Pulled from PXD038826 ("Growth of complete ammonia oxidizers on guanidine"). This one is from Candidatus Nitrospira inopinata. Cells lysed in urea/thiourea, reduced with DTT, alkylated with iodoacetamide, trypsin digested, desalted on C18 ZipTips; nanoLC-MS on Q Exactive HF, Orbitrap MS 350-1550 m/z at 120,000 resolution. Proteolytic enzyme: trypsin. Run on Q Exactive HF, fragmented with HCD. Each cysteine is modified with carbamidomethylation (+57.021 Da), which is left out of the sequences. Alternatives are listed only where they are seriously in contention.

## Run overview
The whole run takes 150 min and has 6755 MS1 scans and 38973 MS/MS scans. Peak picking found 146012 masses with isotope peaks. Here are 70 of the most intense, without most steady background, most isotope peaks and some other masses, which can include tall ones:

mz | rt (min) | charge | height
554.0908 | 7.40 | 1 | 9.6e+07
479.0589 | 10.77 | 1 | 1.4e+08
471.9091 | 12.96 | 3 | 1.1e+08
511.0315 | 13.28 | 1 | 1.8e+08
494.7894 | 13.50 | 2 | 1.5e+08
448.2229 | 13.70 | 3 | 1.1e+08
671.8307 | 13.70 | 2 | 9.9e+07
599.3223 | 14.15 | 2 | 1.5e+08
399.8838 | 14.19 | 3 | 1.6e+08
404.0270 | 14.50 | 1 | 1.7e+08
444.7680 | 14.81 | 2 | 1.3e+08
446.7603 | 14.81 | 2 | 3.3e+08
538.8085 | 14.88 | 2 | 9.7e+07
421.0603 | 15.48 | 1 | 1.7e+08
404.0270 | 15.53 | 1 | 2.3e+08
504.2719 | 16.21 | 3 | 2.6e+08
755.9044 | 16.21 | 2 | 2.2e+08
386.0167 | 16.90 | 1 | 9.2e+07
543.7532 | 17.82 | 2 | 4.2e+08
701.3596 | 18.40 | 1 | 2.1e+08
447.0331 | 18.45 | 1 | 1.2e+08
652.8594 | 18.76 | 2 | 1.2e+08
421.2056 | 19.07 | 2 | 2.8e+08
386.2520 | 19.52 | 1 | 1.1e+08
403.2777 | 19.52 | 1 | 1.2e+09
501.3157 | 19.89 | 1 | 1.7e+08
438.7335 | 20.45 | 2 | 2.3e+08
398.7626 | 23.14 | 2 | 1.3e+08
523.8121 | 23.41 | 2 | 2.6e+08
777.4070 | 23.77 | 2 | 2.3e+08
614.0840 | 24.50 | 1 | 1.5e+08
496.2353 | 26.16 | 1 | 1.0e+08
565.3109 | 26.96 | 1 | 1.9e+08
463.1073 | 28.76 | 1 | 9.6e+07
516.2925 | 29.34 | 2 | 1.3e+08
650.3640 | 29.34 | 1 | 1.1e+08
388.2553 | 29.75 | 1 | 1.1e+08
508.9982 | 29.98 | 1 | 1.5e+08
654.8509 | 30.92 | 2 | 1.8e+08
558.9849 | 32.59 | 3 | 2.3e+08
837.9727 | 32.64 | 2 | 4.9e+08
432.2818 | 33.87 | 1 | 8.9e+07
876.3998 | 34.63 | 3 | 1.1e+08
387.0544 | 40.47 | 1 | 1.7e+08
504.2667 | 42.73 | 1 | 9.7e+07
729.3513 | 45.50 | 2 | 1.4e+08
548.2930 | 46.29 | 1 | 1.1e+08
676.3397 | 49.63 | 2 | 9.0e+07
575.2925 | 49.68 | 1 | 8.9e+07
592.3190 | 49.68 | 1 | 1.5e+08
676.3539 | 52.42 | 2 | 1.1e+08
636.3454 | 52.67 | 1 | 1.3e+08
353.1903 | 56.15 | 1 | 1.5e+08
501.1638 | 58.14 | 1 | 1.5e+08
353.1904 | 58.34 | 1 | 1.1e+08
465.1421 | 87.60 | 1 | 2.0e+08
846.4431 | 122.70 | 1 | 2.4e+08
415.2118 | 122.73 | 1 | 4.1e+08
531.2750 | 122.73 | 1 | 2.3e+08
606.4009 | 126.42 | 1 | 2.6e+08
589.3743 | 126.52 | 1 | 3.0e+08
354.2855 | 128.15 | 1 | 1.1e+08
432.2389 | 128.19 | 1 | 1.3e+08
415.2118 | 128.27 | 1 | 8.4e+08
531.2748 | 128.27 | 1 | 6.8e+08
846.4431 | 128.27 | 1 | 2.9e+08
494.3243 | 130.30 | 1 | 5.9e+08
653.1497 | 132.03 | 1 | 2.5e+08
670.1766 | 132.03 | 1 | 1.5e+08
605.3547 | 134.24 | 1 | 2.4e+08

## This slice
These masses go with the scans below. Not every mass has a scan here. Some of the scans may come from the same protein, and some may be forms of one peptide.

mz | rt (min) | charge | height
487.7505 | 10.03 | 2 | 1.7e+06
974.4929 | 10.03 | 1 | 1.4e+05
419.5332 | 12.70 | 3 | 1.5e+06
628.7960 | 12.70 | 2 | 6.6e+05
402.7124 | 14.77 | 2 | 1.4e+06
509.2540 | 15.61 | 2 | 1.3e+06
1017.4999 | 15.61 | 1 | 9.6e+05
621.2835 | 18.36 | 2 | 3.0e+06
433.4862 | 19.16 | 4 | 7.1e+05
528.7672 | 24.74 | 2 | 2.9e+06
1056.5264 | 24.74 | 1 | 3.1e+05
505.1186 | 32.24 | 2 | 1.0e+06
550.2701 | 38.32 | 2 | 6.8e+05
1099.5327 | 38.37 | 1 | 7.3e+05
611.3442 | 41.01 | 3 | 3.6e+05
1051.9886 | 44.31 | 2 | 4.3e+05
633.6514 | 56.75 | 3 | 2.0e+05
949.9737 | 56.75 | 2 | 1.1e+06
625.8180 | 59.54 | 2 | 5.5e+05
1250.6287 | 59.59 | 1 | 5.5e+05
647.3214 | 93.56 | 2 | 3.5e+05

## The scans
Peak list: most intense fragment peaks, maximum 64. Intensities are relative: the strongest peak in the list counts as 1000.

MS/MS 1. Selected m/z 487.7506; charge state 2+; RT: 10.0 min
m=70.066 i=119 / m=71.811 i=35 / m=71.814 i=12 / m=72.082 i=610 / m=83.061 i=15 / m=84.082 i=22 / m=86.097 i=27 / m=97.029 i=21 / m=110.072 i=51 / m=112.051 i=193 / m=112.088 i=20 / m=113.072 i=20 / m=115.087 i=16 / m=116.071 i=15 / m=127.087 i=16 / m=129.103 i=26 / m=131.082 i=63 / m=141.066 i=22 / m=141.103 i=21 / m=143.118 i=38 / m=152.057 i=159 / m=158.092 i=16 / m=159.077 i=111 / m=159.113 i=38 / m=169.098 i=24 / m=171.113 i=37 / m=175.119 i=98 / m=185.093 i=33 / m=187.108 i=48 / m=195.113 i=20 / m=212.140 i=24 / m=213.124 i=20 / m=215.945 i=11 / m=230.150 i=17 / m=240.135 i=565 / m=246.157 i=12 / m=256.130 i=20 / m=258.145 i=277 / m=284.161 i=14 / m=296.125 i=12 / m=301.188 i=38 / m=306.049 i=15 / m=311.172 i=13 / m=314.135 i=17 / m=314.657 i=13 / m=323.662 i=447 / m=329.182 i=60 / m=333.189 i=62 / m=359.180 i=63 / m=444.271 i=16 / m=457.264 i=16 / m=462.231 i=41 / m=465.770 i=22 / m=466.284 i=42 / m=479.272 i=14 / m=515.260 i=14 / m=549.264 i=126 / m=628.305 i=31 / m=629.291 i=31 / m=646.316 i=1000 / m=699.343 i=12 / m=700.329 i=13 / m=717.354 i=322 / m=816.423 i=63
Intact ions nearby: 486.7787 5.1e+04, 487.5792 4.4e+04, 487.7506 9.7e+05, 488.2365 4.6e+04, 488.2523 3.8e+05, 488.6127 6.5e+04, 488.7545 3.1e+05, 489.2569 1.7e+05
Hits:
#1 ASVAPSESAR (prob. 0.99)
Peak assignments:
m=70.066 i=119 <imm P> / m=71.811 i=35 <none> / m=71.814 i=12 <none> / m=72.082 i=610 <imm V> / m=83.061 i=15 <none> / m=84.082 i=22 <none> / m=86.097 i=27 <none> / m=97.029 i=21 <none> / m=110.072 i=51 <none> / m=112.051 i=193 <none> / m=112.088 i=20 <imm R-NH3> / m=113.072 i=20 <none> / m=115.087 i=16 <none> / m=116.071 i=15 <none> / m=127.087 i=16 <none> / m=129.103 i=26 <none> / m=131.082 i=63 <a(2)> / m=141.066 i=22 <b(2)-H2O> / m=141.103 i=21 <int(AP-CO)> / m=143.118 i=38 <int(VA-CO)> / m=152.057 i=159 <none> / m=158.092 i=16 <y(1)-NH3> / m=159.077 i=111 <b(2)> / m=159.113 i=38 <int(SV-CO)> / m=169.098 i=24 <int(AP)> / m=171.113 i=37 <int(VA)> / m=175.119 i=98 <y(1)> / m=185.093 i=33 <int(PS)> / m=187.108 i=48 <int(SV)> / m=195.113 i=20 <none> / m=212.140 i=24 <none> / m=213.124 i=20 <none> / m=215.945 i=11 <none> / m=230.150 i=17 <a(3)> / m=240.135 i=565 <b(3)-H2O> / m=246.157 i=12 <y(2)> / m=256.130 i=20 <int(APS)> / m=258.145 i=277 <b(3)> / m=284.161 i=14 <none> / m=296.125 i=12 <int(PSE-H2O)> / m=301.188 i=38 <a(4)> / m=306.049 i=15 <none> / m=311.172 i=13 <b(4)-H2O> / m=314.135 i=17 <int(PSE)> / m=314.657 i=13 <y(6)-H2O++> / m=323.662 i=447 <y(6)++> / m=329.182 i=60 <b(4)> / m=333.189 i=62 <y(3)> / m=359.180 i=63 <y(7)++> / m=444.271 i=16 <none> / m=457.264 i=16 <none> / m=462.231 i=41 <y(4)> / m=465.770 i=22 <none> / m=466.284 i=42 <none> / m=479.272 i=14 <none> / m=515.260 i=14 <none> / m=549.264 i=126 <y(5)> / m=628.305 i=31 <y(6)-H2O> / m=629.291 i=31 <y(6)-NH3> / m=646.316 i=1000 <y(6)> / m=699.343 i=12 <y(7)-H2O> / m=700.329 i=13 <y(7)-NH3> / m=717.354 i=322 <y(7)> / m=816.423 i=63 <y(8)>

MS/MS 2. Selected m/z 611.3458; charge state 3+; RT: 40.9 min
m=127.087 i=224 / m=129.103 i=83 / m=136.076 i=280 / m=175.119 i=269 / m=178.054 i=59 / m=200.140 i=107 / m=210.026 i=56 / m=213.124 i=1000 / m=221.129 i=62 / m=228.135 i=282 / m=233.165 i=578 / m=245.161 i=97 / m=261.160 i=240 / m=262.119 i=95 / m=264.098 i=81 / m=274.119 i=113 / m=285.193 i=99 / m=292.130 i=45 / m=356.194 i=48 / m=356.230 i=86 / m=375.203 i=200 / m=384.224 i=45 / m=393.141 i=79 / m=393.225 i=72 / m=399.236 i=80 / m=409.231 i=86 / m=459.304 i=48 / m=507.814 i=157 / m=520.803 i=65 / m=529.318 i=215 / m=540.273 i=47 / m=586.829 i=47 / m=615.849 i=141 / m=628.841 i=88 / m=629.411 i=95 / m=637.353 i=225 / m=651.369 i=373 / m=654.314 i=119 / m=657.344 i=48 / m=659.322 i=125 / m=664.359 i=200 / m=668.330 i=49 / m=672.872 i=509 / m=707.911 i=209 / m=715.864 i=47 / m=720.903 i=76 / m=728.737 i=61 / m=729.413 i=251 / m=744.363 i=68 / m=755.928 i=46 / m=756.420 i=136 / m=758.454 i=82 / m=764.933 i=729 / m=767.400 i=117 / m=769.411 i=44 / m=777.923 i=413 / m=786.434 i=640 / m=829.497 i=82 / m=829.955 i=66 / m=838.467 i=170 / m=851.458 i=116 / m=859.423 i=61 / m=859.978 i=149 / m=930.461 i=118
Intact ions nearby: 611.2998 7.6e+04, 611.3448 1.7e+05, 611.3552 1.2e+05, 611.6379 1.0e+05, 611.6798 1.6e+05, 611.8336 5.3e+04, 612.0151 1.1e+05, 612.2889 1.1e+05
Hits:
#1 LFNLATDVIK(carb)QGGTRR (prob. 0.80)
Peak assignments:
m=127.087 i=224 <none> / m=129.103 i=83 <none> / m=136.076 i=280 <none> / m=175.119 i=269 <y(1)> / m=178.054 i=59 <none> / m=200.140 i=107 <int(NL-CO)> / m=210.026 i=56 <none> / m=213.124 i=1000 <none> / m=221.129 i=62 <none> / m=228.135 i=282 <int(NL)> / m=233.165 i=578 <a(2)> / m=245.161 i=97 <none> / m=261.160 i=240 <b(2)> / m=262.119 i=95 <int(FN)> / m=264.098 i=81 <none> / m=274.119 i=113 <none> / m=285.193 i=99 <int(IK(carb))> / m=292.130 i=45 <none> / m=356.194 i=48 <none> / m=356.230 i=86 <none> / m=375.203 i=200 <b(3)> / m=384.224 i=45 <none> / m=393.141 i=79 <none> / m=393.225 i=72 <none> / m=399.236 i=80 <none> / m=409.231 i=86 <none> / m=459.304 i=48 <none> / m=507.814 i=157 <none> / m=520.803 i=65 <y(9)-NH3++> / m=529.318 i=215 <y(9)++> / m=540.273 i=47 <none> / m=586.829 i=47 <y(10)++> / m=615.849 i=141 <none> / m=628.841 i=88 <y(11)-NH3++> / m=629.411 i=95 <none> / m=637.353 i=225 <y(11)++> / m=651.369 i=373 <none> / m=654.314 i=119 <none> / m=657.344 i=48 <y(6)-NH3> / m=659.322 i=125 <none> / m=664.359 i=200 <y(12)-NH3++> / m=668.330 i=49 <none> / m=672.872 i=509 <y(12)++> / m=707.911 i=209 <none> / m=715.864 i=47 <none> / m=720.903 i=76 <y(13)-NH3++> / m=728.737 i=61 <none> / m=729.413 i=251 <y(13)++> / m=744.363 i=68 <none> / m=755.928 i=46 <none> / m=756.420 i=136 <none> / m=758.454 i=82 <none> / m=764.933 i=729 <none> / m=767.400 i=117 <none> / m=769.411 i=44 <none> / m=777.923 i=413 <y(14)-NH3++> / m=786.434 i=640 <y(14)++> / m=829.497 i=82 <none> / m=829.955 i=66 <none> / m=838.467 i=170 <none> / m=851.458 i=116 <y(15)-NH3++> / m=859.423 i=61 <none> / m=859.978 i=149 <y(15)++> / m=930.461 i=118 <none>

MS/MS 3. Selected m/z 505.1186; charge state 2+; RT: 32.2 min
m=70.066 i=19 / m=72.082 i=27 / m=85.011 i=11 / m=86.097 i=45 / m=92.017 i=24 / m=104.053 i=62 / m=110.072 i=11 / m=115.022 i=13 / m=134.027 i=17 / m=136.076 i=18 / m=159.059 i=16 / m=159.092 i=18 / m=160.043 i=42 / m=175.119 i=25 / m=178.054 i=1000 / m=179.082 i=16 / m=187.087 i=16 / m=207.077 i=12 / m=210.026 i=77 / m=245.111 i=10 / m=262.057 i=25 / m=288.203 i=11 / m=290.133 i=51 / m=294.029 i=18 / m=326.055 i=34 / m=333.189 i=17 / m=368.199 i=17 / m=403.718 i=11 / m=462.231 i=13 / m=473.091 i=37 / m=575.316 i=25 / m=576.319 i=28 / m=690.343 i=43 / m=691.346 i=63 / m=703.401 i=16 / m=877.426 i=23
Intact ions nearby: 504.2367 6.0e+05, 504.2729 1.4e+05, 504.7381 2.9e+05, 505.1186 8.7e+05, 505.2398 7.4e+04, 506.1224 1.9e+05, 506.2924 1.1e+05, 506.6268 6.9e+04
Hits: no confident match

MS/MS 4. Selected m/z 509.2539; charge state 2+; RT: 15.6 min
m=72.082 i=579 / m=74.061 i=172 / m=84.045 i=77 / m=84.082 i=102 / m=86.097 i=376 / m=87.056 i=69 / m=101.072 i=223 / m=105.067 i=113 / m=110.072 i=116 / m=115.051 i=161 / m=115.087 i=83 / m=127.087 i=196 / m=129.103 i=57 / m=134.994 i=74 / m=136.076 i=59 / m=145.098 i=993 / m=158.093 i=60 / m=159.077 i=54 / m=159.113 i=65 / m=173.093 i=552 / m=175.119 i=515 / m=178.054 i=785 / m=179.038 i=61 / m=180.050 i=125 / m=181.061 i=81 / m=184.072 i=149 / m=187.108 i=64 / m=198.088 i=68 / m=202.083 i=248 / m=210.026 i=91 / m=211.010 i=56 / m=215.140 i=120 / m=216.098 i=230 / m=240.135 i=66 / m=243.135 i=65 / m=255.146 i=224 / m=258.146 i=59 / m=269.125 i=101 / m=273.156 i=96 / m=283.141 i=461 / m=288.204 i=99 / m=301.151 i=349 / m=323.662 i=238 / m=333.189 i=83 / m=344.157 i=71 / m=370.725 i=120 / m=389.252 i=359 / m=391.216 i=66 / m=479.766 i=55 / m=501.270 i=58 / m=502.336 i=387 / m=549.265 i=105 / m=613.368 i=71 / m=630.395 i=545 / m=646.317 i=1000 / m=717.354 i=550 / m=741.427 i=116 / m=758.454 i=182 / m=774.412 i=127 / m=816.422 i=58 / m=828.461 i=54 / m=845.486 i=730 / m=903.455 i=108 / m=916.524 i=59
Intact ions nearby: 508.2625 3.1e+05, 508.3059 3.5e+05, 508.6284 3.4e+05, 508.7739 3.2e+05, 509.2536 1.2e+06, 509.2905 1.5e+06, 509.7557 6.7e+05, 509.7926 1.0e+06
Against scan 1, the neutral mass is about 43.01 Da heavier. Shared peaks include that scan's y(1), y(3), y(5), y(6), y(6)++, y(7) and y(8). Moved by the same mass: that scan's b(2) to 202.083, b(3) to 301.151.
Hits:
#1 (carb)-ASVAPSESAR (prob. 0.85)
Peak assignments:
m=72.082 i=579 <imm V> / m=74.061 i=172 <none> / m=84.045 i=77 <imm E-H2O> / m=84.082 i=102 <none> / m=86.097 i=376 <none> / m=87.056 i=69 <a(1)> / m=101.072 i=223 <none> / m=105.067 i=113 <none> / m=110.072 i=116 <none> / m=115.051 i=161 <b(1)> / m=115.087 i=83 <none> / m=127.087 i=196 <none> / m=129.103 i=57 <none> / m=134.994 i=74 <none> / m=136.076 i=59 <none> / m=145.098 i=993 <none> / m=158.093 i=60 <y(1)-NH3> / m=159.077 i=54 <none> / m=159.113 i=65 <none> / m=173.093 i=552 <none> / m=175.119 i=515 <y(1)> / m=178.054 i=785 <none> / m=179.038 i=61 <none> / m=180.050 i=125 <none> / m=181.061 i=81 <none> / m=184.072 i=149 <b(2)-H2O> / m=187.108 i=64 <none> / m=198.088 i=68 <none> / m=202.083 i=248 <b(2)> / m=210.026 i=91 <none> / m=211.010 i=56 <none> / m=215.140 i=120 <none> / m=216.098 i=230 <none> / m=240.135 i=66 <int(SVA-H2O)> / m=243.135 i=65 <none> / m=255.146 i=224 <none> / m=258.146 i=59 <int(SVA)> / m=269.125 i=101 <none> / m=273.156 i=96 <a(3)> / m=283.141 i=461 <b(3)-H2O> / m=288.204 i=99 <none> / m=301.151 i=349 <b(3)> / m=323.662 i=238 <y(6)++> / m=333.189 i=83 <y(3)> / m=344.157 i=71 <none> / m=370.725 i=120 <none> / m=389.252 i=359 <none> / m=391.216 i=66 <none> / m=479.766 i=55 <none> / m=501.270 i=58 <none> / m=502.336 i=387 <none> / m=549.265 i=105 <y(5)> / m=613.368 i=71 <none> / m=630.395 i=545 <none> / m=646.317 i=1000 <y(6)> / m=717.354 i=550 <y(7)> / m=741.427 i=116 <none> / m=758.454 i=182 <none> / m=774.412 i=127 <none> / m=816.422 i=58 <y(8)> / m=828.461 i=54 <none> / m=845.486 i=730 <none> / m=903.455 i=108 <y(9)> / m=916.524 i=59 <none>

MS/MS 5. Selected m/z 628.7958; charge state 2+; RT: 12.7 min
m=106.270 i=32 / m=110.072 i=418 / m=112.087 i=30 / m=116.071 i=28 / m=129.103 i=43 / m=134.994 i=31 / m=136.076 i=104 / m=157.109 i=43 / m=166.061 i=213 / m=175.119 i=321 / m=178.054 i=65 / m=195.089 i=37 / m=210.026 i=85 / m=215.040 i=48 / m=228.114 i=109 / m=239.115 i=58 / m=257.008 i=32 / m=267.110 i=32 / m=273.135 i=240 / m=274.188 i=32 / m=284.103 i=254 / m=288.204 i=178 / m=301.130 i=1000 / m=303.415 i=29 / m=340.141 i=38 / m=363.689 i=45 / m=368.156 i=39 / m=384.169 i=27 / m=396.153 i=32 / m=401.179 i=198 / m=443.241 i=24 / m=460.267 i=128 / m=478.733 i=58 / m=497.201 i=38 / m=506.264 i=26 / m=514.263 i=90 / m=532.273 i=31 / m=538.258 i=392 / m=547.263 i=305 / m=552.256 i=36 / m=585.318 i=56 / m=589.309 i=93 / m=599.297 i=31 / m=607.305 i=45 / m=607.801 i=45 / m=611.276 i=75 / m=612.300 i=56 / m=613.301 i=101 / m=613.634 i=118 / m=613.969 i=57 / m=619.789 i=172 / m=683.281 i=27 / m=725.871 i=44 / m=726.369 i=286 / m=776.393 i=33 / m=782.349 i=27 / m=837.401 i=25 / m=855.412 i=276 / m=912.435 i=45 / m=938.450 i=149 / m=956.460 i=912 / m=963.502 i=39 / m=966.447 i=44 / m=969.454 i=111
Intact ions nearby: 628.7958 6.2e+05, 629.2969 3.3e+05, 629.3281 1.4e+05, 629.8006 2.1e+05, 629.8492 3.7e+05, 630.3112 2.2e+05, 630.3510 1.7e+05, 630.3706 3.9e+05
Hits:
#1 YHTEHEWVR (prob. 0.99)
Peak assignments:
m=106.270 i=32 <none> / m=110.072 i=418 <imm H> / m=112.087 i=30 <imm R-NH3> / m=116.071 i=28 <none> / m=129.103 i=43 <none> / m=134.994 i=31 <none> / m=136.076 i=104 <imm Y> / m=157.109 i=43 <y(1)-H2O> / m=166.061 i=213 <none> / m=175.119 i=321 <y(1)> / m=178.054 i=65 <none> / m=195.089 i=37 <none> / m=210.026 i=85 <none> / m=215.040 i=48 <none> / m=228.114 i=109 <none> / m=239.115 i=58 <int(HT)> / m=257.008 i=32 <none> / m=267.110 i=32 <int(EH)> / m=273.135 i=240 <a(2)> / m=274.188 i=32 <y(2)> / m=284.103 i=254 <none> / m=288.204 i=178 <none> / m=301.130 i=1000 <b(2)> / m=303.415 i=29 <none> / m=340.141 i=38 <none> / m=363.689 i=45 <y(5)++> / m=368.156 i=39 <int(HTE)> / m=384.169 i=27 <b(3)-H2O> / m=396.153 i=32 <int(EHE)> / m=401.179 i=198 <none> / m=443.241 i=24 <y(3)-NH3> / m=460.267 i=128 <y(3)> / m=478.733 i=58 <y(7)++> / m=497.201 i=38 <int(TEHE)> / m=506.264 i=26 <none> / m=514.263 i=90 <none> / m=532.273 i=31 <none> / m=538.258 i=392 <y(8)-H2O++> / m=547.263 i=305 <y(8)++> / m=552.256 i=36 <int(HEWV)> / m=585.318 i=56 <none> / m=589.309 i=93 <y(4)> / m=599.297 i=31 <none> / m=607.305 i=45 <none> / m=607.801 i=45 <none> / m=611.276 i=75 <none> / m=612.300 i=56 <none> / m=613.301 i=101 <none> / m=613.634 i=118 <none> / m=613.969 i=57 <none> / m=619.789 i=172 <p-H2O++> / m=683.281 i=27 <none> / m=725.871 i=44 <none> / m=726.369 i=286 <y(5)> / m=776.393 i=33 <none> / m=782.349 i=27 <none> / m=837.401 i=25 <y(6)-H2O> / m=855.412 i=276 <y(6)> / m=912.435 i=45 <none> / m=938.450 i=149 <y(7)-H2O> / m=956.460 i=912 <y(7)> / m=963.502 i=39 <none> / m=966.447 i=44 <none> / m=969.454 i=111 <none>

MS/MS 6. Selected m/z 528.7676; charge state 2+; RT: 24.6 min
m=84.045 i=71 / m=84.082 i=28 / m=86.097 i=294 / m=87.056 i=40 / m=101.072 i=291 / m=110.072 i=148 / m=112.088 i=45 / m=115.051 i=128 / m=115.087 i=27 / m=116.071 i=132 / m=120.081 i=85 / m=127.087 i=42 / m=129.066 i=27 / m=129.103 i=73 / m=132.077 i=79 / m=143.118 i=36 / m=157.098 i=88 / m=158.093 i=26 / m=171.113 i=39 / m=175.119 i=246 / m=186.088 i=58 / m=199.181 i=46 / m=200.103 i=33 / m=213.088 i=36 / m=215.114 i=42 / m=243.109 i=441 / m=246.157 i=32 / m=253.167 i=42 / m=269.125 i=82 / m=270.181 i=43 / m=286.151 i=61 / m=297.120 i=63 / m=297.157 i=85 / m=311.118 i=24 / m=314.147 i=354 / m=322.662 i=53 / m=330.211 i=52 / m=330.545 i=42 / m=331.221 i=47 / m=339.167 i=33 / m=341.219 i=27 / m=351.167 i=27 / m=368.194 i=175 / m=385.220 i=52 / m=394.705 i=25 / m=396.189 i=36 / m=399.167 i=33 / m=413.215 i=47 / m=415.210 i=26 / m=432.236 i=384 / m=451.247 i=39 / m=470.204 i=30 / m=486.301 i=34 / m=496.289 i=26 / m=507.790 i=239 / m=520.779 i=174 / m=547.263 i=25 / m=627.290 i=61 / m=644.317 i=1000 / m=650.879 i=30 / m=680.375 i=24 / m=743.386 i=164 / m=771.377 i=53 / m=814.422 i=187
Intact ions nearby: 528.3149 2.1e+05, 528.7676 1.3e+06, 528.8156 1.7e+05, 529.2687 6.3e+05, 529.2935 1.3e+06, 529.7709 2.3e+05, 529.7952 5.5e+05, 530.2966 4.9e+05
Hits:
#1 GGQAVPDWAR (prob. 0.99)
Peak assignments:
m=84.045 i=71 <imm Q-NH3> / m=84.082 i=28 <none> / m=86.097 i=294 <none> / m=87.056 i=40 <a(2)> / m=101.072 i=291 <imm Q> / m=110.072 i=148 <none> / m=112.088 i=45 <imm R-NH3> / m=115.051 i=128 <b(2)> / m=115.087 i=27 <none> / m=116.071 i=132 <none> / m=120.081 i=85 <none> / m=127.087 i=42 <none> / m=129.066 i=27 <none> / m=129.103 i=73 <none> / m=132.077 i=79 <none> / m=143.118 i=36 <int(AV-CO)> / m=157.098 i=88 <none> / m=158.093 i=26 <y(1)-NH3> / m=171.113 i=39 <int(AV)> / m=175.119 i=246 <y(1)> / m=186.088 i=58 <int(GQ)> / m=199.181 i=46 <none> / m=200.103 i=33 <int(QA)> / m=213.088 i=36 <int(PD)> / m=215.114 i=42 <a(3)> / m=243.109 i=441 <b(3)> / m=246.157 i=32 <y(2)> / m=253.167 i=42 <none> / m=269.125 i=82 <none> / m=270.181 i=43 <none> / m=286.151 i=61 <a(4)> / m=297.120 i=63 <b(4)-NH3> / m=297.157 i=85 <none> / m=311.118 i=24 <none> / m=314.147 i=354 <b(4)> / m=322.662 i=53 <y(5)++> / m=330.211 i=52 <none> / m=330.545 i=42 <none> / m=331.221 i=47 <none> / m=339.167 i=33 <none> / m=341.219 i=27 <none> / m=351.167 i=27 <none> / m=368.194 i=175 <none> / m=385.220 i=52 <a(5)> / m=394.705 i=25 <none> / m=396.189 i=36 <b(5)-NH3> / m=399.167 i=33 <int(PDW)> / m=413.215 i=47 <b(5)> / m=415.210 i=26 <y(3)-NH3> / m=432.236 i=384 <y(3)> / m=451.247 i=39 <none> / m=470.204 i=30 <int(PDWA)> / m=486.301 i=34 <none> / m=496.289 i=26 <none> / m=507.790 i=239 <none> / m=520.779 i=174 <none> / m=547.263 i=25 <y(4)> / m=627.290 i=61 <y(5)-NH3> / m=644.317 i=1000 <y(5)> / m=650.879 i=30 <none> / m=680.375 i=24 <none> / m=743.386 i=164 <y(6)> / m=771.377 i=53 <none> / m=814.422 i=187 <y(7)>

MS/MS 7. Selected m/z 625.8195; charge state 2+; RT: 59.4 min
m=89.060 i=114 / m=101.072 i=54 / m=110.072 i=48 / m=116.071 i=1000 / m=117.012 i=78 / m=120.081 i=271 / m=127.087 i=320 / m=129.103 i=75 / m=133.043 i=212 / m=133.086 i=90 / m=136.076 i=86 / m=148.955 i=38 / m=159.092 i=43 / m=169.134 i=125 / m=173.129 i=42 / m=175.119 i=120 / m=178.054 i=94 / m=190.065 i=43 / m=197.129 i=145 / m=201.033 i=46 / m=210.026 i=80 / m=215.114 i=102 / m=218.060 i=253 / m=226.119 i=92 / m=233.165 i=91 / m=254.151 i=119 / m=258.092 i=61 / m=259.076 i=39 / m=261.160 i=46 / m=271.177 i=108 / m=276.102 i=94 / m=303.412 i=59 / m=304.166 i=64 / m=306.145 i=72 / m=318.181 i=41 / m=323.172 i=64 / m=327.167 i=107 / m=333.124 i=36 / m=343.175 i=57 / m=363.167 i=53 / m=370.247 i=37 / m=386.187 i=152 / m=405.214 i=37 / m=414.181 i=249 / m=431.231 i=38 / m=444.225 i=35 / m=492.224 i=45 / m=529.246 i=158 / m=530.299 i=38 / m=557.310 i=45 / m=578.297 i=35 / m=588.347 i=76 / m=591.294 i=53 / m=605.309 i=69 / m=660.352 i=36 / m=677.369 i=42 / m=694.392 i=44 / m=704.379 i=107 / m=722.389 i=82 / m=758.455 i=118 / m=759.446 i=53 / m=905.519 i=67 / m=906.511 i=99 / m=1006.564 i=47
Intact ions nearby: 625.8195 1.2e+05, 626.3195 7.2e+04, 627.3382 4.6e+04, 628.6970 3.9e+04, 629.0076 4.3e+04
Hits:
#1 LFGTGFVPVGCP (prob. 0.85)
Peak assignments:
m=89.060 i=114 <none> / m=101.072 i=54 <none> / m=110.072 i=48 <none> / m=116.071 i=1000 <y(1)> / m=117.012 i=78 <none> / m=120.081 i=271 <imm F> / m=127.087 i=320 <none> / m=129.103 i=75 <none> / m=133.043 i=212 <imm C(cam)> / m=133.086 i=90 <none> / m=136.076 i=86 <none> / m=148.955 i=38 <none> / m=159.092 i=43 <none> / m=169.134 i=125 <none> / m=173.129 i=42 <none> / m=175.119 i=120 <none> / m=178.054 i=94 <none> / m=190.065 i=43 <none> / m=197.129 i=145 <none> / m=201.033 i=46 <none> / m=210.026 i=80 <none> / m=215.114 i=102 <none> / m=218.060 i=253 <none> / m=226.119 i=92 <none> / m=233.165 i=91 <a(2)> / m=254.151 i=119 <int(PVG)> / m=258.092 i=61 <y(2)-H2O> / m=259.076 i=39 <none> / m=261.160 i=46 <b(2)> / m=271.177 i=108 <none> / m=276.102 i=94 <y(2)> / m=303.412 i=59 <none> / m=304.166 i=64 <int(GFV)> / m=306.145 i=72 <int(FGT)> / m=318.181 i=41 <b(3)> / m=323.172 i=64 <none> / m=327.167 i=107 <none> / m=333.124 i=36 <y(3)> / m=343.175 i=57 <none> / m=363.167 i=53 <int(FGTG)> / m=370.247 i=37 <none> / m=386.187 i=152 <none> / m=405.214 i=37 <int(TGFV)> / m=414.181 i=249 <y(4)-H2O> / m=431.231 i=38 <none> / m=444.225 i=35 <none> / m=492.224 i=45 <none> / m=529.246 i=158 <y(5)> / m=530.299 i=38 <none> / m=557.310 i=45 <none> / m=578.297 i=35 <none> / m=588.347 i=76 <none> / m=591.294 i=53 <none> / m=605.309 i=69 <b(6)-H2O> / m=660.352 i=36 <none> / m=677.369 i=42 <none> / m=694.392 i=44 <a(7)> / m=704.379 i=107 <b(7)-H2O> / m=722.389 i=82 <b(7)> / m=758.455 i=118 <none> / m=759.446 i=53 <none> / m=905.519 i=67 <none> / m=906.511 i=99 <none> / m=1006.564 i=47 <none>

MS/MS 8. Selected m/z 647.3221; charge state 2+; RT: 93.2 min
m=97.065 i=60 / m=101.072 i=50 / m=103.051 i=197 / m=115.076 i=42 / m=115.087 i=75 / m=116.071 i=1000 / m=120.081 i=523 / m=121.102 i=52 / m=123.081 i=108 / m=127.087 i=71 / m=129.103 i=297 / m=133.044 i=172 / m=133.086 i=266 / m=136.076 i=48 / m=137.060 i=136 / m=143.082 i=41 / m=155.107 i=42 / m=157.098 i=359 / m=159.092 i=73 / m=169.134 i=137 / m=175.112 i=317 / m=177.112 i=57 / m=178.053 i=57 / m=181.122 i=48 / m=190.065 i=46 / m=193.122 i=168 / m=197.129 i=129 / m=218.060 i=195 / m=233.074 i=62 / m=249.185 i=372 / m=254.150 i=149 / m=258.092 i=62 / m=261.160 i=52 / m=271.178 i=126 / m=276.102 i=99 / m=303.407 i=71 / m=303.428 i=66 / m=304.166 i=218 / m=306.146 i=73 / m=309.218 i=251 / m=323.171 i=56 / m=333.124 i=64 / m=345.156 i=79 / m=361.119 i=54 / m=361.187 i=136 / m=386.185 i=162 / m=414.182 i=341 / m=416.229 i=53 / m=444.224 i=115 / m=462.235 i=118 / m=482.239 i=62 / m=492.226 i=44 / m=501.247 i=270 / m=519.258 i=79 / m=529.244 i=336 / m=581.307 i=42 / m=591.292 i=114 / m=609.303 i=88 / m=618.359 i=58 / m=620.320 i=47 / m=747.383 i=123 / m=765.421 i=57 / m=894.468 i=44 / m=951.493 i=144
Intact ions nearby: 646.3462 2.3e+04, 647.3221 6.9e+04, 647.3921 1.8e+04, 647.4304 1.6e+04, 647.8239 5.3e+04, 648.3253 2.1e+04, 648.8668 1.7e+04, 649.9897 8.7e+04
Against scan 7, this peptide measures about 43.01 Da heavier. Recurring here: scan 7's y(1), y(2), y(3) and y(5). Moved by the same mass: that scan's b(2) to 304.166, b(3) to 361.187.
Hits:
#1 (carb)-LFGTGFVPVGCP (prob. 0.90)
Peak assignments:
m=97.065 i=60 <none> / m=101.072 i=50 <none> / m=103.051 i=197 <none> / m=115.076 i=42 <none> / m=115.087 i=75 <none> / m=116.071 i=1000 <y(1)> / m=120.081 i=523 <imm F> / m=121.102 i=52 <none> / m=123.081 i=108 <none> / m=127.087 i=71 <none> / m=129.103 i=297 <a(1)> / m=133.044 i=172 <imm C(cam)> / m=133.086 i=266 <none> / m=136.076 i=48 <none> / m=137.060 i=136 <none> / m=143.082 i=41 <none> / m=155.107 i=42 <none> / m=157.098 i=359 <b(1)> / m=159.092 i=73 <none> / m=169.134 i=137 <int(VP-CO)> / m=175.112 i=317 <none> / m=177.112 i=57 <none> / m=178.053 i=57 <none> / m=181.122 i=48 <none> / m=190.065 i=46 <int(GC-CO)> / m=193.122 i=168 <none> / m=197.129 i=129 <int(VP)> / m=218.060 i=195 <int(GC)> / m=233.074 i=62 <none> / m=249.185 i=372 <none> / m=254.150 i=149 <int(PVG)> / m=258.092 i=62 <y(2)-H2O> / m=261.160 i=52 <none> / m=271.178 i=126 <none> / m=276.102 i=99 <y(2)> / m=303.407 i=71 <none> / m=303.428 i=66 <none> / m=304.166 i=218 <b(2)> / m=306.146 i=73 <int(FGT)> / m=309.218 i=251 <none> / m=323.171 i=56 <none> / m=333.124 i=64 <y(3)> / m=345.156 i=79 <none> / m=361.119 i=54 <none> / m=361.187 i=136 <b(3)> / m=386.185 i=162 <none> / m=414.182 i=341 <y(4)-H2O> / m=416.229 i=53 <none> / m=444.224 i=115 <b(4)-H2O> / m=462.235 i=118 <b(4)> / m=482.239 i=62 <none> / m=492.226 i=44 <none> / m=501.247 i=270 <b(5)-H2O> / m=519.258 i=79 <b(5)> / m=529.244 i=336 <y(5)> / m=581.307 i=42 <none> / m=591.292 i=114 <none> / m=609.303 i=88 <none> / m=618.359 i=58 <none> / m=620.320 i=47 <none> / m=747.383 i=123 <b(7)-H2O> / m=765.421 i=57 <none> / m=894.468 i=44 <none> / m=951.493 i=144 <none>

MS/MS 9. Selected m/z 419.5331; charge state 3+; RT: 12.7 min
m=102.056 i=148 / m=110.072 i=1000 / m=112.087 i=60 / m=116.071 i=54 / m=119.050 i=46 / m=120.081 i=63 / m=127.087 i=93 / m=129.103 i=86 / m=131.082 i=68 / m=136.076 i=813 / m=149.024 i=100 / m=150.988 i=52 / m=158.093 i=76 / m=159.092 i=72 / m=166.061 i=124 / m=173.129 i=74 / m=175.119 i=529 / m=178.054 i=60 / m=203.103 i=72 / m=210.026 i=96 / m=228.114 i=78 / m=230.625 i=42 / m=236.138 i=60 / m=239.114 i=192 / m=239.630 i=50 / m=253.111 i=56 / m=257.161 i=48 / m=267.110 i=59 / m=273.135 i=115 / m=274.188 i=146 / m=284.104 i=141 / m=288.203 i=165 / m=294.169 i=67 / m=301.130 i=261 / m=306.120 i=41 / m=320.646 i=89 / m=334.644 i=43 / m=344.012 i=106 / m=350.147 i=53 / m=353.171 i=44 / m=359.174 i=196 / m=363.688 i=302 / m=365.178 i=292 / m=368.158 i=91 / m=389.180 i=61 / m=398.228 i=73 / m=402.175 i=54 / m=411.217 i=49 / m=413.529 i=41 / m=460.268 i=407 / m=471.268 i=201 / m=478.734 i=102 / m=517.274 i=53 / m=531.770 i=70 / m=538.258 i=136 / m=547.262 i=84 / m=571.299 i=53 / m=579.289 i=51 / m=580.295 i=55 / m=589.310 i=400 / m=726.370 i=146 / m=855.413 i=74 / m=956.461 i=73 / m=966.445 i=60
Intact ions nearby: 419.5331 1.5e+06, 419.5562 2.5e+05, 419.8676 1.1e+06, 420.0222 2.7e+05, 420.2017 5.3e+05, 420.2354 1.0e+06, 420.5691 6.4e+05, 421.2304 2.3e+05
The same neutral mass as scan 5, in a different charge state and at about the same time. Shared peaks include that scan's y(3), y(4), y(5), y(5)++, y(6), y(7), y(7)++ and y(8)++.
Hits:
#1 YHTEHEWVR (prob. 0.99)
Peak assignments:
m=102.056 i=148 <imm E> / m=110.072 i=1000 <imm H> / m=112.087 i=60 <imm R-NH3> / m=116.071 i=54 <none> / m=119.050 i=46 <none> / m=120.081 i=63 <none> / m=127.087 i=93 <none> / m=129.103 i=86 <none> / m=131.082 i=68 <none> / m=136.076 i=813 <imm Y> / m=149.024 i=100 <none> / m=150.988 i=52 <none> / m=158.093 i=76 <y(1)-NH3> / m=159.092 i=72 <imm W> / m=166.061 i=124 <none> / m=173.129 i=74 <none> / m=175.119 i=529 <y(1)> / m=178.054 i=60 <none> / m=203.103 i=72 <none> / m=210.026 i=96 <none> / m=228.114 i=78 <none> / m=230.625 i=42 <none> / m=236.138 i=60 <none> / m=239.114 i=192 <int(HT)> / m=239.630 i=50 <none> / m=253.111 i=56 <none> / m=257.161 i=48 <y(2)-NH3> / m=267.110 i=59 <int(EH)> / m=273.135 i=115 <a(2)> / m=274.188 i=146 <y(2)> / m=284.104 i=141 <none> / m=288.203 i=165 <none> / m=294.169 i=67 <none> / m=301.130 i=261 <b(2)> / m=306.120 i=41 <none> / m=320.646 i=89 <none> / m=334.644 i=43 <b(5)++> / m=344.012 i=106 <none> / m=350.147 i=53 <int(HTE-H2O)> / m=353.171 i=44 <none> / m=359.174 i=196 <none> / m=363.688 i=302 <y(5)++> / m=365.178 i=292 <y(8)+++> / m=368.158 i=91 <int(HTE)> / m=389.180 i=61 <none> / m=398.228 i=73 <none> / m=402.175 i=54 <b(3)> / m=411.217 i=49 <none> / m=413.529 i=41 <p-H2O+++> / m=460.268 i=407 <y(3)> / m=471.268 i=201 <none> / m=478.734 i=102 <y(7)++> / m=517.274 i=53 <none> / m=531.770 i=70 <none> / m=538.258 i=136 <y(8)-H2O++> / m=547.262 i=84 <y(8)++> / m=571.299 i=53 <y(4)-H2O> / m=579.289 i=51 <none> / m=580.295 i=55 <none> / m=589.310 i=400 <y(4)> / m=726.370 i=146 <y(5)> / m=855.413 i=74 <y(6)> / m=956.461 i=73 <y(7)> / m=966.445 i=60 <none>

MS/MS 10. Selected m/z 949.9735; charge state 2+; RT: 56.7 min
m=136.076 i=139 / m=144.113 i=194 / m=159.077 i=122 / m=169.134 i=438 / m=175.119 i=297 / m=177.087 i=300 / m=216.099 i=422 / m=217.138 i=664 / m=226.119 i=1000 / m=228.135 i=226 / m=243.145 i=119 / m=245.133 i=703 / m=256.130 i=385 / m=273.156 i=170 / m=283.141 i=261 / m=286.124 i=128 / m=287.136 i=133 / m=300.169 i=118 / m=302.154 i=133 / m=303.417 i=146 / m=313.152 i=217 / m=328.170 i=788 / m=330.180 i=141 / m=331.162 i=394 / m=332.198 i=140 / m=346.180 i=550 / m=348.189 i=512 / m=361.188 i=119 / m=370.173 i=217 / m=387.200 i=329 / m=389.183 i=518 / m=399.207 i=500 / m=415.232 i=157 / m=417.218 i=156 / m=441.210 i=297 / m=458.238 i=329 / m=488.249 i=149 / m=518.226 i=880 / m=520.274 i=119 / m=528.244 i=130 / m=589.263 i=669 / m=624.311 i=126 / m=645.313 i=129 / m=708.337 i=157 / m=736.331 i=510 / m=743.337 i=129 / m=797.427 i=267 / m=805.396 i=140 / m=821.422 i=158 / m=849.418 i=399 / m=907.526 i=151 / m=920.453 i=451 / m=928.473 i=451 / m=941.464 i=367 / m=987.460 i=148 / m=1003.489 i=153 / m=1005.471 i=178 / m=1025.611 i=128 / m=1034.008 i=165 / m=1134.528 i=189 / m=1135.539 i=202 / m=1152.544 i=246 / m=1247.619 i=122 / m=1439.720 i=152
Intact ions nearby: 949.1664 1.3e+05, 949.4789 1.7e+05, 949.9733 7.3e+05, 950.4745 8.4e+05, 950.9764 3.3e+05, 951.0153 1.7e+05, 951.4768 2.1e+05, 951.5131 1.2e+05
Hits:
#1 LMTAPQYEAFLASQK(carb)TG (prob. 0.90)
Peak assignments:
m=136.076 i=139 <imm Y> / m=144.113 i=194 <none> / m=159.077 i=122 <y(2)-H2O> / m=169.134 i=438 <none> / m=175.119 i=297 <none> / m=177.087 i=300 <y(2)> / m=216.099 i=422 <none> / m=217.138 i=664 <a(2)> / m=226.119 i=1000 <none> / m=228.135 i=226 <none> / m=243.145 i=119 <none> / m=245.133 i=703 <b(2)> / m=256.130 i=385 <none> / m=273.156 i=170 <none> / m=283.141 i=261 <none> / m=286.124 i=128 <none> / m=287.136 i=133 <int(ASQ)> / m=300.169 i=118 <none> / m=302.154 i=133 <none> / m=303.417 i=146 <none> / m=313.152 i=217 <none> / m=328.170 i=788 <b(3)-H2O> / m=330.180 i=141 <y(3)-H2O> / m=331.162 i=394 <y(3)-NH3> / m=332.198 i=140 <int(AFL)> / m=346.180 i=550 <b(3)> / m=348.189 i=512 <y(3)> / m=361.188 i=119 <none> / m=370.173 i=217 <none> / m=387.200 i=329 <int(SQK(carb))> / m=389.183 i=518 <int(PQY)> / m=399.207 i=500 <b(4)-H2O> / m=415.232 i=157 <none> / m=417.218 i=156 <b(4)> / m=441.210 i=297 <none> / m=458.238 i=329 <y(4)-H2O> / m=488.249 i=149 <int(SQK(carb)T)> / m=518.226 i=880 <int(PQYE)> / m=520.274 i=119 <none> / m=528.244 i=130 <none> / m=589.263 i=669 <int(PQYEA)> / m=624.311 i=126 <none> / m=645.313 i=129 <none> / m=708.337 i=157 <none> / m=736.331 i=510 <int(PQYEAF)> / m=743.337 i=129 <none> / m=797.427 i=267 <none> / m=805.396 i=140 <b(7)> / m=821.422 i=158 <none> / m=849.418 i=399 <none> / m=907.526 i=151 <none> / m=920.453 i=451 <none> / m=928.473 i=451 <none> / m=941.464 i=367 <p-NH3++> / m=987.460 i=148 <b(9)-H2O> / m=1003.489 i=153 <none> / m=1005.471 i=178 <b(9)> / m=1025.611 i=128 <none> / m=1034.008 i=165 <none> / m=1134.528 i=189 <b(10)-H2O> / m=1135.539 i=202 <b(10)-H2O iso1> / m=1152.544 i=246 <b(10)> / m=1247.619 i=122 <b(11)-H2O> / m=1439.720 i=152 <none>

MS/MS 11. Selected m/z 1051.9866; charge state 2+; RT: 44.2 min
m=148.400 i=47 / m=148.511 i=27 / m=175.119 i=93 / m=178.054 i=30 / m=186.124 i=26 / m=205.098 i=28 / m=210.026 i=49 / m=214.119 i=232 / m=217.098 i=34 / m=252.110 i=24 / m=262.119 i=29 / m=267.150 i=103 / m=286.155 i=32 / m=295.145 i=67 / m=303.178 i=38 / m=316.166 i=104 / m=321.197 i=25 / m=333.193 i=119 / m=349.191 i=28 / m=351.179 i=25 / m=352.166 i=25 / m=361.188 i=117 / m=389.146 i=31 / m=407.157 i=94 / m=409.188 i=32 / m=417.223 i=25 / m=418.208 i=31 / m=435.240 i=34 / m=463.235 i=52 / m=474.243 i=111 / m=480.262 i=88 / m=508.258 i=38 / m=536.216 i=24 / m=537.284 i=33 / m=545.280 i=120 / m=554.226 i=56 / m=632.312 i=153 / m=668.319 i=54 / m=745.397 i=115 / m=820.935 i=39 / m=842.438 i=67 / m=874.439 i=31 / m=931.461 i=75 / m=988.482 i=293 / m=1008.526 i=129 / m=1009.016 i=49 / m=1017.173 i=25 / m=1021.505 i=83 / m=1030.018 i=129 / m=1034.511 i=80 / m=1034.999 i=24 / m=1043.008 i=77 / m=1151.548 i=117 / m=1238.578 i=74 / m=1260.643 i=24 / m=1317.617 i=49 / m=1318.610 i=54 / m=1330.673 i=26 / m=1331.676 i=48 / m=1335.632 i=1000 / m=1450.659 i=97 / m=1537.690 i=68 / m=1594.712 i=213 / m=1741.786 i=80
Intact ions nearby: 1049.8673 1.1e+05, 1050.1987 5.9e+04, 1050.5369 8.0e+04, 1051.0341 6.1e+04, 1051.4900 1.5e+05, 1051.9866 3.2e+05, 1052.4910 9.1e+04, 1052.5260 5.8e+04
Hits:
#1 GGVFFGSDPSYGGELSAGNQR with an M+1 precursor (prob. 0.99)
Peak assignments:
m=148.400 i=47 <none> / m=148.511 i=27 <none> / m=175.119 i=93 <y(1)> / m=178.054 i=30 <none> / m=186.124 i=26 <a(3)> / m=205.098 i=28 <int(FG)> / m=210.026 i=49 <none> / m=214.119 i=232 <b(3)> / m=217.098 i=34 <none> / m=252.110 i=24 <none> / m=262.119 i=29 <none> / m=267.150 i=103 <int(FF-CO)> / m=286.155 i=32 <y(2)-NH3> / m=295.145 i=67 <int(FF)> / m=303.178 i=38 <y(2)> / m=316.166 i=104 <none> / m=321.197 i=25 <none> / m=333.193 i=119 <a(4)> / m=349.191 i=28 <none> / m=351.179 i=25 <none> / m=352.166 i=25 <int(FFG)> / m=361.188 i=117 <b(4)> / m=389.146 i=31 <none> / m=407.157 i=94 <int(FGSD)> / m=409.188 i=32 <none> / m=417.223 i=25 <y(3)> / m=418.208 i=31 <none> / m=435.240 i=34 <none> / m=463.235 i=52 <none> / m=474.243 i=111 <y(4)> / m=480.262 i=88 <a(5)> / m=508.258 i=38 <b(5)> / m=536.216 i=24 <none> / m=537.284 i=33 <none> / m=545.280 i=120 <y(5)> / m=554.226 i=56 <none> / m=632.312 i=153 <y(6)> / m=668.319 i=54 <y(13)++> / m=745.397 i=115 <y(7)> / m=820.935 i=39 <none> / m=842.438 i=67 <none> / m=874.439 i=31 <y(8)> / m=931.461 i=75 <y(9)> / m=988.482 i=293 <y(10)> / m=1008.526 i=129 <none> / m=1009.016 i=49 <none> / m=1017.173 i=25 <none> / m=1021.505 i=83 <none> / m=1030.018 i=129 <none> / m=1034.511 i=80 <none> / m=1034.999 i=24 <none> / m=1043.008 i=77 <none> / m=1151.548 i=117 <y(11)> / m=1238.578 i=74 <y(12)> / m=1260.643 i=24 <none> / m=1317.617 i=49 <y(13)-H2O> / m=1318.610 i=54 <y(13)-NH3> / m=1330.673 i=26 <none> / m=1331.676 i=48 <none> / m=1335.632 i=1000 <y(13)> / m=1450.659 i=97 <y(14)> / m=1537.690 i=68 <y(15)> / m=1594.712 i=213 <y(16)> / m=1741.786 i=80 <y(17)>

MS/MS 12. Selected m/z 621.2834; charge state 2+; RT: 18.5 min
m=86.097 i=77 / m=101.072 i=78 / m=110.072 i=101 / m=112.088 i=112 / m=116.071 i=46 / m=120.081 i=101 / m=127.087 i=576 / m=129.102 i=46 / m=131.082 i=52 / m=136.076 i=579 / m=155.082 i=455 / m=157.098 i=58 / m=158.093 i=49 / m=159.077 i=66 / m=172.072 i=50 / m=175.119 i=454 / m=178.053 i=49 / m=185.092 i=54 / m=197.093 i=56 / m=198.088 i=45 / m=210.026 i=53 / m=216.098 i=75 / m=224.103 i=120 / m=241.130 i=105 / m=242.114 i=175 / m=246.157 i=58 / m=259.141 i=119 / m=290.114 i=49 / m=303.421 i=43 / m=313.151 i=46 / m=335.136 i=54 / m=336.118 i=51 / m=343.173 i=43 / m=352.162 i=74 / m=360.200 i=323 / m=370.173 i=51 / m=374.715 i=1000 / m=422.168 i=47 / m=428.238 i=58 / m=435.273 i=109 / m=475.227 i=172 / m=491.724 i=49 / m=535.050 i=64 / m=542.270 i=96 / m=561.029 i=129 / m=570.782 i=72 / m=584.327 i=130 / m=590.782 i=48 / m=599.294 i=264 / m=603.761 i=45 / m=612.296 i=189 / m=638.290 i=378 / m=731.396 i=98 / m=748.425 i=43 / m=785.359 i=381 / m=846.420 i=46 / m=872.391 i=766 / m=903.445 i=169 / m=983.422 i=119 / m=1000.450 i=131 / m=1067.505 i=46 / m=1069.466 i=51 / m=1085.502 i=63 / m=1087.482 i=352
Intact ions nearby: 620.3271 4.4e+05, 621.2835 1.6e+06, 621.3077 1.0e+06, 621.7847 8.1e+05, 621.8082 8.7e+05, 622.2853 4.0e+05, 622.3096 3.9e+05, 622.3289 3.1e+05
Hits:
#1 GPSQSFYDNAR (prob. 0.99)
Peak assignments:
m=86.097 i=77 <none> / m=101.072 i=78 <imm Q> / m=110.072 i=101 <none> / m=112.088 i=112 <imm R-NH3> / m=116.071 i=46 <none> / m=120.081 i=101 <imm F> / m=127.087 i=576 <a(2)> / m=129.102 i=46 <none> / m=131.082 i=52 <none> / m=136.076 i=579 <imm Y> / m=155.082 i=455 <b(2)> / m=157.098 i=58 <int(PS-CO)> / m=158.093 i=49 <y(1)-NH3> / m=159.077 i=66 <none> / m=172.072 i=50 <none> / m=175.119 i=454 <y(1)> / m=178.053 i=49 <none> / m=185.092 i=54 <int(PS)> / m=197.093 i=56 <none> / m=198.088 i=45 <int(SQ-H2O)> / m=210.026 i=53 <none> / m=216.098 i=75 <int(SQ)> / m=224.103 i=120 <b(3)-H2O> / m=241.130 i=105 <none> / m=242.114 i=175 <b(3)> / m=246.157 i=58 <y(2)> / m=259.141 i=119 <none> / m=290.114 i=49 <none> / m=303.421 i=43 <none> / m=313.151 i=46 <int(PSQ)> / m=335.136 i=54 <none> / m=336.118 i=51 <none> / m=343.173 i=43 <y(3)-NH3> / m=352.162 i=74 <b(4)-H2O> / m=360.200 i=323 <y(3)> / m=370.173 i=51 <b(4)> / m=374.715 i=1000 <none> / m=422.168 i=47 <none> / m=428.238 i=58 <none> / m=435.273 i=109 <none> / m=475.227 i=172 <y(4)> / m=491.724 i=49 <y(8)-H2O++> / m=535.050 i=64 <none> / m=542.270 i=96 <none> / m=561.029 i=129 <none> / m=570.782 i=72 <none> / m=584.327 i=130 <none> / m=590.782 i=48 <none> / m=599.294 i=264 <none> / m=603.761 i=45 <none> / m=612.296 i=189 <none> / m=638.290 i=378 <y(5)> / m=731.396 i=98 <none> / m=748.425 i=43 <none> / m=785.359 i=381 <y(6)> / m=846.420 i=46 <none> / m=872.391 i=766 <y(7)> / m=903.445 i=169 <none> / m=983.422 i=119 <y(8)-NH3> / m=1000.450 i=131 <y(8)> / m=1067.505 i=46 <none> / m=1069.466 i=51 <y(9)-H2O> / m=1085.502 i=63 <none> / m=1087.482 i=352 <y(9)>

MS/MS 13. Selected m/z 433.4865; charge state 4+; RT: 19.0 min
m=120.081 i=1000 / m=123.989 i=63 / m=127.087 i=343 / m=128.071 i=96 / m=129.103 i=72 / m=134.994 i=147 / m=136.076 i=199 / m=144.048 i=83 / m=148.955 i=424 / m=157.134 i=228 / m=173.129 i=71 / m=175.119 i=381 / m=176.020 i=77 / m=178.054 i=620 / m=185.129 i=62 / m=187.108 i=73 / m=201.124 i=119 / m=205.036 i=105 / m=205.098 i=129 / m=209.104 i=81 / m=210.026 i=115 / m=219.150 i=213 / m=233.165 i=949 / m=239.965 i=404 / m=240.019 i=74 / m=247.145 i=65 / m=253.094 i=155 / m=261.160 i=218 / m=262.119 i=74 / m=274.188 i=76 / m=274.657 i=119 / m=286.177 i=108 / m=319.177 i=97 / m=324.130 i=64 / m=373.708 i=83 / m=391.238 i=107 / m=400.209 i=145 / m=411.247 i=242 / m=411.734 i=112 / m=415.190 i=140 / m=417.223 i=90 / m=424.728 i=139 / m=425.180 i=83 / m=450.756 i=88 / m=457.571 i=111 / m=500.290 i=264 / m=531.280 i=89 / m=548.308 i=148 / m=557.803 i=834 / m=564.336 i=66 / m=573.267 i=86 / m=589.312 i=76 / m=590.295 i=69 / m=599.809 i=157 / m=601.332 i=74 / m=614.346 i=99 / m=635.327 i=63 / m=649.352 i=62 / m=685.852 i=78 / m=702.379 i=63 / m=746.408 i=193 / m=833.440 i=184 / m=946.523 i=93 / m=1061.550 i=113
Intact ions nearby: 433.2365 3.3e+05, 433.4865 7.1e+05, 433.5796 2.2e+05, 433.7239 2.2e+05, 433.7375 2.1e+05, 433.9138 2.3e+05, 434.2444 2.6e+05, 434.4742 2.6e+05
Hits:
#1 LFVTAHDISPTHHVR with an M+1 precursor (prob. 0.99)
Peak assignments:
m=120.081 i=1000 <imm F> / m=123.989 i=63 <none> / m=127.087 i=343 <none> / m=128.071 i=96 <none> / m=129.103 i=72 <none> / m=134.994 i=147 <none> / m=136.076 i=199 <none> / m=144.048 i=83 <none> / m=148.955 i=424 <none> / m=157.134 i=228 <none> / m=173.129 i=71 <int(VT-CO)> / m=175.119 i=381 <y(1)> / m=176.020 i=77 <none> / m=178.054 i=620 <none> / m=185.129 i=62 <none> / m=187.108 i=73 <none> / m=201.124 i=119 <int(VT)> / m=205.036 i=105 <none> / m=205.098 i=129 <none> / m=209.104 i=81 <int(AH)> / m=210.026 i=115 <none> / m=219.150 i=213 <int(FV-CO)> / m=233.165 i=949 <a(2)> / m=239.965 i=404 <none> / m=240.019 i=74 <none> / m=247.145 i=65 <int(FV)> / m=253.094 i=155 <int(HD)> / m=261.160 i=218 <b(2)> / m=262.119 i=74 <none> / m=274.188 i=76 <y(2)> / m=274.657 i=119 <y(4)++> / m=286.177 i=108 <none> / m=319.177 i=97 <none> / m=324.130 i=64 <int(AHD)> / m=373.708 i=83 <y(6)++> / m=391.238 i=107 <none> / m=400.209 i=145 <y(10)+++> / m=411.247 i=242 <y(3)> / m=411.734 i=112 <none> / m=415.190 i=140 <none> / m=417.223 i=90 <y(7)++> / m=424.728 i=139 <none> / m=425.180 i=83 <int(TAHD)> / m=450.756 i=88 <none> / m=457.571 i=111 <y(12)+++> / m=500.290 i=264 <none> / m=531.280 i=89 <y(9)++> / m=548.308 i=148 <y(4)> / m=557.803 i=834 <none> / m=564.336 i=66 <none> / m=573.267 i=86 <none> / m=589.312 i=76 <none> / m=590.295 i=69 <none> / m=599.809 i=157 <y(10)++> / m=601.332 i=74 <none> / m=614.346 i=99 <none> / m=635.327 i=63 <y(11)++> / m=649.352 i=62 <y(5)> / m=685.852 i=78 <y(12)++> / m=702.379 i=63 <none> / m=746.408 i=193 <y(6)> / m=833.440 i=184 <y(7)> / m=946.523 i=93 <y(8)> / m=1061.550 i=113 <y(9)>

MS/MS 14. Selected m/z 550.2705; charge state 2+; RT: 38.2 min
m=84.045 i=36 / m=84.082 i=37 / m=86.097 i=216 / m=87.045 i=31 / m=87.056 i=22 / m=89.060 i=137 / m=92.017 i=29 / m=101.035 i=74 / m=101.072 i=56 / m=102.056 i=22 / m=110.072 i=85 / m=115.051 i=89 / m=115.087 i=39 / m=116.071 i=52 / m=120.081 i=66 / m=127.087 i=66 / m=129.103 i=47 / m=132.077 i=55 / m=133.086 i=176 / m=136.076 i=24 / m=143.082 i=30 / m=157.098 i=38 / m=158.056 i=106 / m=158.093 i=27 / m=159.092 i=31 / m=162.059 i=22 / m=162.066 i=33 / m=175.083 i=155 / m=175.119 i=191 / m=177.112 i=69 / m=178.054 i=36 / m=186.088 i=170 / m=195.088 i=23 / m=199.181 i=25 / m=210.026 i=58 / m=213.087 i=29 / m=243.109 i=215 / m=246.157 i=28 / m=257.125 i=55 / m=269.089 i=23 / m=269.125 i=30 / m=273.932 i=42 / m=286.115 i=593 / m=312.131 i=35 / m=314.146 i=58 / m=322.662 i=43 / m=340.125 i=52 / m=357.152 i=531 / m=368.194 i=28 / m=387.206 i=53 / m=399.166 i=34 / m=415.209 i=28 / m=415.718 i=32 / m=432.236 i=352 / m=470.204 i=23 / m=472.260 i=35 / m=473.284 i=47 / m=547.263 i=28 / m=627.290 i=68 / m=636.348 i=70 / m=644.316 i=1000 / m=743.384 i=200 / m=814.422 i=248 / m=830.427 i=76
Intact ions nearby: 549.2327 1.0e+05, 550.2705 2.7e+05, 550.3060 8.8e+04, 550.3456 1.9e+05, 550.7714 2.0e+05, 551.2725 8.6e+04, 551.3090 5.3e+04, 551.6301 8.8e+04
Relative to scan 6, this peptide measures about 43.01 Da heavier. The peaks in common include that scan's y(1), y(2), y(3), y(4), y(5), y(5)++, y(6) and y(7). Moved by the same mass: that scan's b(2) to 158.056, b(3) to 286.115, b(4) to 357.152.
Hits:
#1 (carb)-GGQAVPDWAR (prob. 0.85)
Peak assignments:
m=84.045 i=36 <imm Q-NH3> / m=84.082 i=37 <none> / m=86.097 i=216 <none> / m=87.045 i=31 <none> / m=87.056 i=22 <none> / m=89.060 i=137 <none> / m=92.017 i=29 <none> / m=101.035 i=74 <b(1)> / m=101.072 i=56 <imm Q> / m=102.056 i=22 <none> / m=110.072 i=85 <none> / m=115.051 i=89 <none> / m=115.087 i=39 <none> / m=116.071 i=52 <none> / m=120.081 i=66 <none> / m=127.087 i=66 <none> / m=129.103 i=47 <none> / m=132.077 i=55 <none> / m=133.086 i=176 <none> / m=136.076 i=24 <none> / m=143.082 i=30 <none> / m=157.098 i=38 <none> / m=158.056 i=106 <b(2)> / m=158.093 i=27 <y(1)-NH3> / m=159.092 i=31 <imm W> / m=162.059 i=22 <none> / m=162.066 i=33 <none> / m=175.083 i=155 <none> / m=175.119 i=191 <y(1)> / m=177.112 i=69 <none> / m=178.054 i=36 <none> / m=186.088 i=170 <int(GQ)> / m=195.088 i=23 <none> / m=199.181 i=25 <none> / m=210.026 i=58 <none> / m=213.087 i=29 <int(PD)> / m=243.109 i=215 <none> / m=246.157 i=28 <y(2)> / m=257.125 i=55 <int(GQA)> / m=269.089 i=23 <b(3)-NH3> / m=269.125 i=30 <none> / m=273.932 i=42 <none> / m=286.115 i=593 <b(3)> / m=312.131 i=35 <none> / m=314.146 i=58 <y(5)-NH3++> / m=322.662 i=43 <y(5)++> / m=340.125 i=52 <b(4)-NH3> / m=357.152 i=531 <b(4)> / m=368.194 i=28 <none> / m=387.206 i=53 <none> / m=399.166 i=34 <int(PDW)> / m=415.209 i=28 <y(3)-NH3> / m=415.718 i=32 <none> / m=432.236 i=352 <y(3)> / m=470.204 i=23 <int(PDWA)> / m=472.260 i=35 <none> / m=473.284 i=47 <none> / m=547.263 i=28 <y(4)> / m=627.290 i=68 <y(5)-NH3> / m=636.348 i=70 <none> / m=644.316 i=1000 <y(5)> / m=743.384 i=200 <y(6)> / m=814.422 i=248 <y(7)> / m=830.427 i=76 <none>

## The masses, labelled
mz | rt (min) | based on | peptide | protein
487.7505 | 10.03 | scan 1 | ASVAPSESAR | Exported protein (A0A0S4KTZ8)
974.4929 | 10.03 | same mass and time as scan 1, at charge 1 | ASVAPSESAR | Exported protein (A0A0S4KTZ8)
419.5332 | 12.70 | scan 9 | YHTEHEWVR | gcvH
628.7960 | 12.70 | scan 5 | YHTEHEWVR | gcvH
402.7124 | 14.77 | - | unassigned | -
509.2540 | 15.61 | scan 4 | (carb)-ASVAPSESAR | Exported protein (A0A0S4KTZ8)
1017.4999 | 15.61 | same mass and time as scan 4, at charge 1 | (carb)-ASVAPSESAR | Exported protein (A0A0S4KTZ8)
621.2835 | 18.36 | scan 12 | GPSQSFYDNAR | Exported protein (A0A0S4KTZ8)
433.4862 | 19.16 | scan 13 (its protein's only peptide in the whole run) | LFVTAHDISPTHHVR with an M+1 precursor | nrdZ (rests on one peptide)
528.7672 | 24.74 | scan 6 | GGQAVPDWAR | Exported protein (A0A0S4KTZ8)
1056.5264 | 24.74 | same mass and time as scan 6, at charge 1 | GGQAVPDWAR | Exported protein (A0A0S4KTZ8)
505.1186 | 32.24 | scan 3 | unassigned | -
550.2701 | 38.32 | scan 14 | (carb)-GGQAVPDWAR | Exported protein (A0A0S4KTZ8)
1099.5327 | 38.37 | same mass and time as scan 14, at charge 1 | (carb)-GGQAVPDWAR | Exported protein (A0A0S4KTZ8)
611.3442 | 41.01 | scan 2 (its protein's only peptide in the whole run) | LFNLATDVIK(carb)QGGTRR (uncertain) | nrdZ, if the peptide is right (rests on one peptide)
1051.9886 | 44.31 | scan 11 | GGVFFGSDPSYGGELSAGNQR with an M+1 precursor | Exported protein (A0A0S4KTZ8)
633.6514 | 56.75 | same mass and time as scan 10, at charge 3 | LMTAPQYEAFLASQK(carb)TG | gcvH
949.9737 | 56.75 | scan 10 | LMTAPQYEAFLASQK(carb)TG | gcvH
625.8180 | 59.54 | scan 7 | LFGTGFVPVGCP | Exported protein (A0A0S4KTZ8)
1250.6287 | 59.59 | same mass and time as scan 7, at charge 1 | LFGTGFVPVGCP | Exported protein (A0A0S4KTZ8)
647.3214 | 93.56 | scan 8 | (carb)-LFGTGFVPVGCP | Exported protein (A0A0S4KTZ8)

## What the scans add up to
- Scans 1, 4, 6, 7, 8, 11, 12 and 14: 5 peptides of Exported protein (NITINOP_1647, A0A0S4KTZ8, Candidatus Nitrospira). These scans cover residues 99-108, 112-121, 140-171 and 178-189 of its 189 residues.
- Scans 5, 9 and 10: 2 peptides of Glycine cleavage system H protein (gcvH, A0A0S4KW57, Candidatus Nitrospira). These scans cover residues 8-16 and 113-129 of its 129 residues.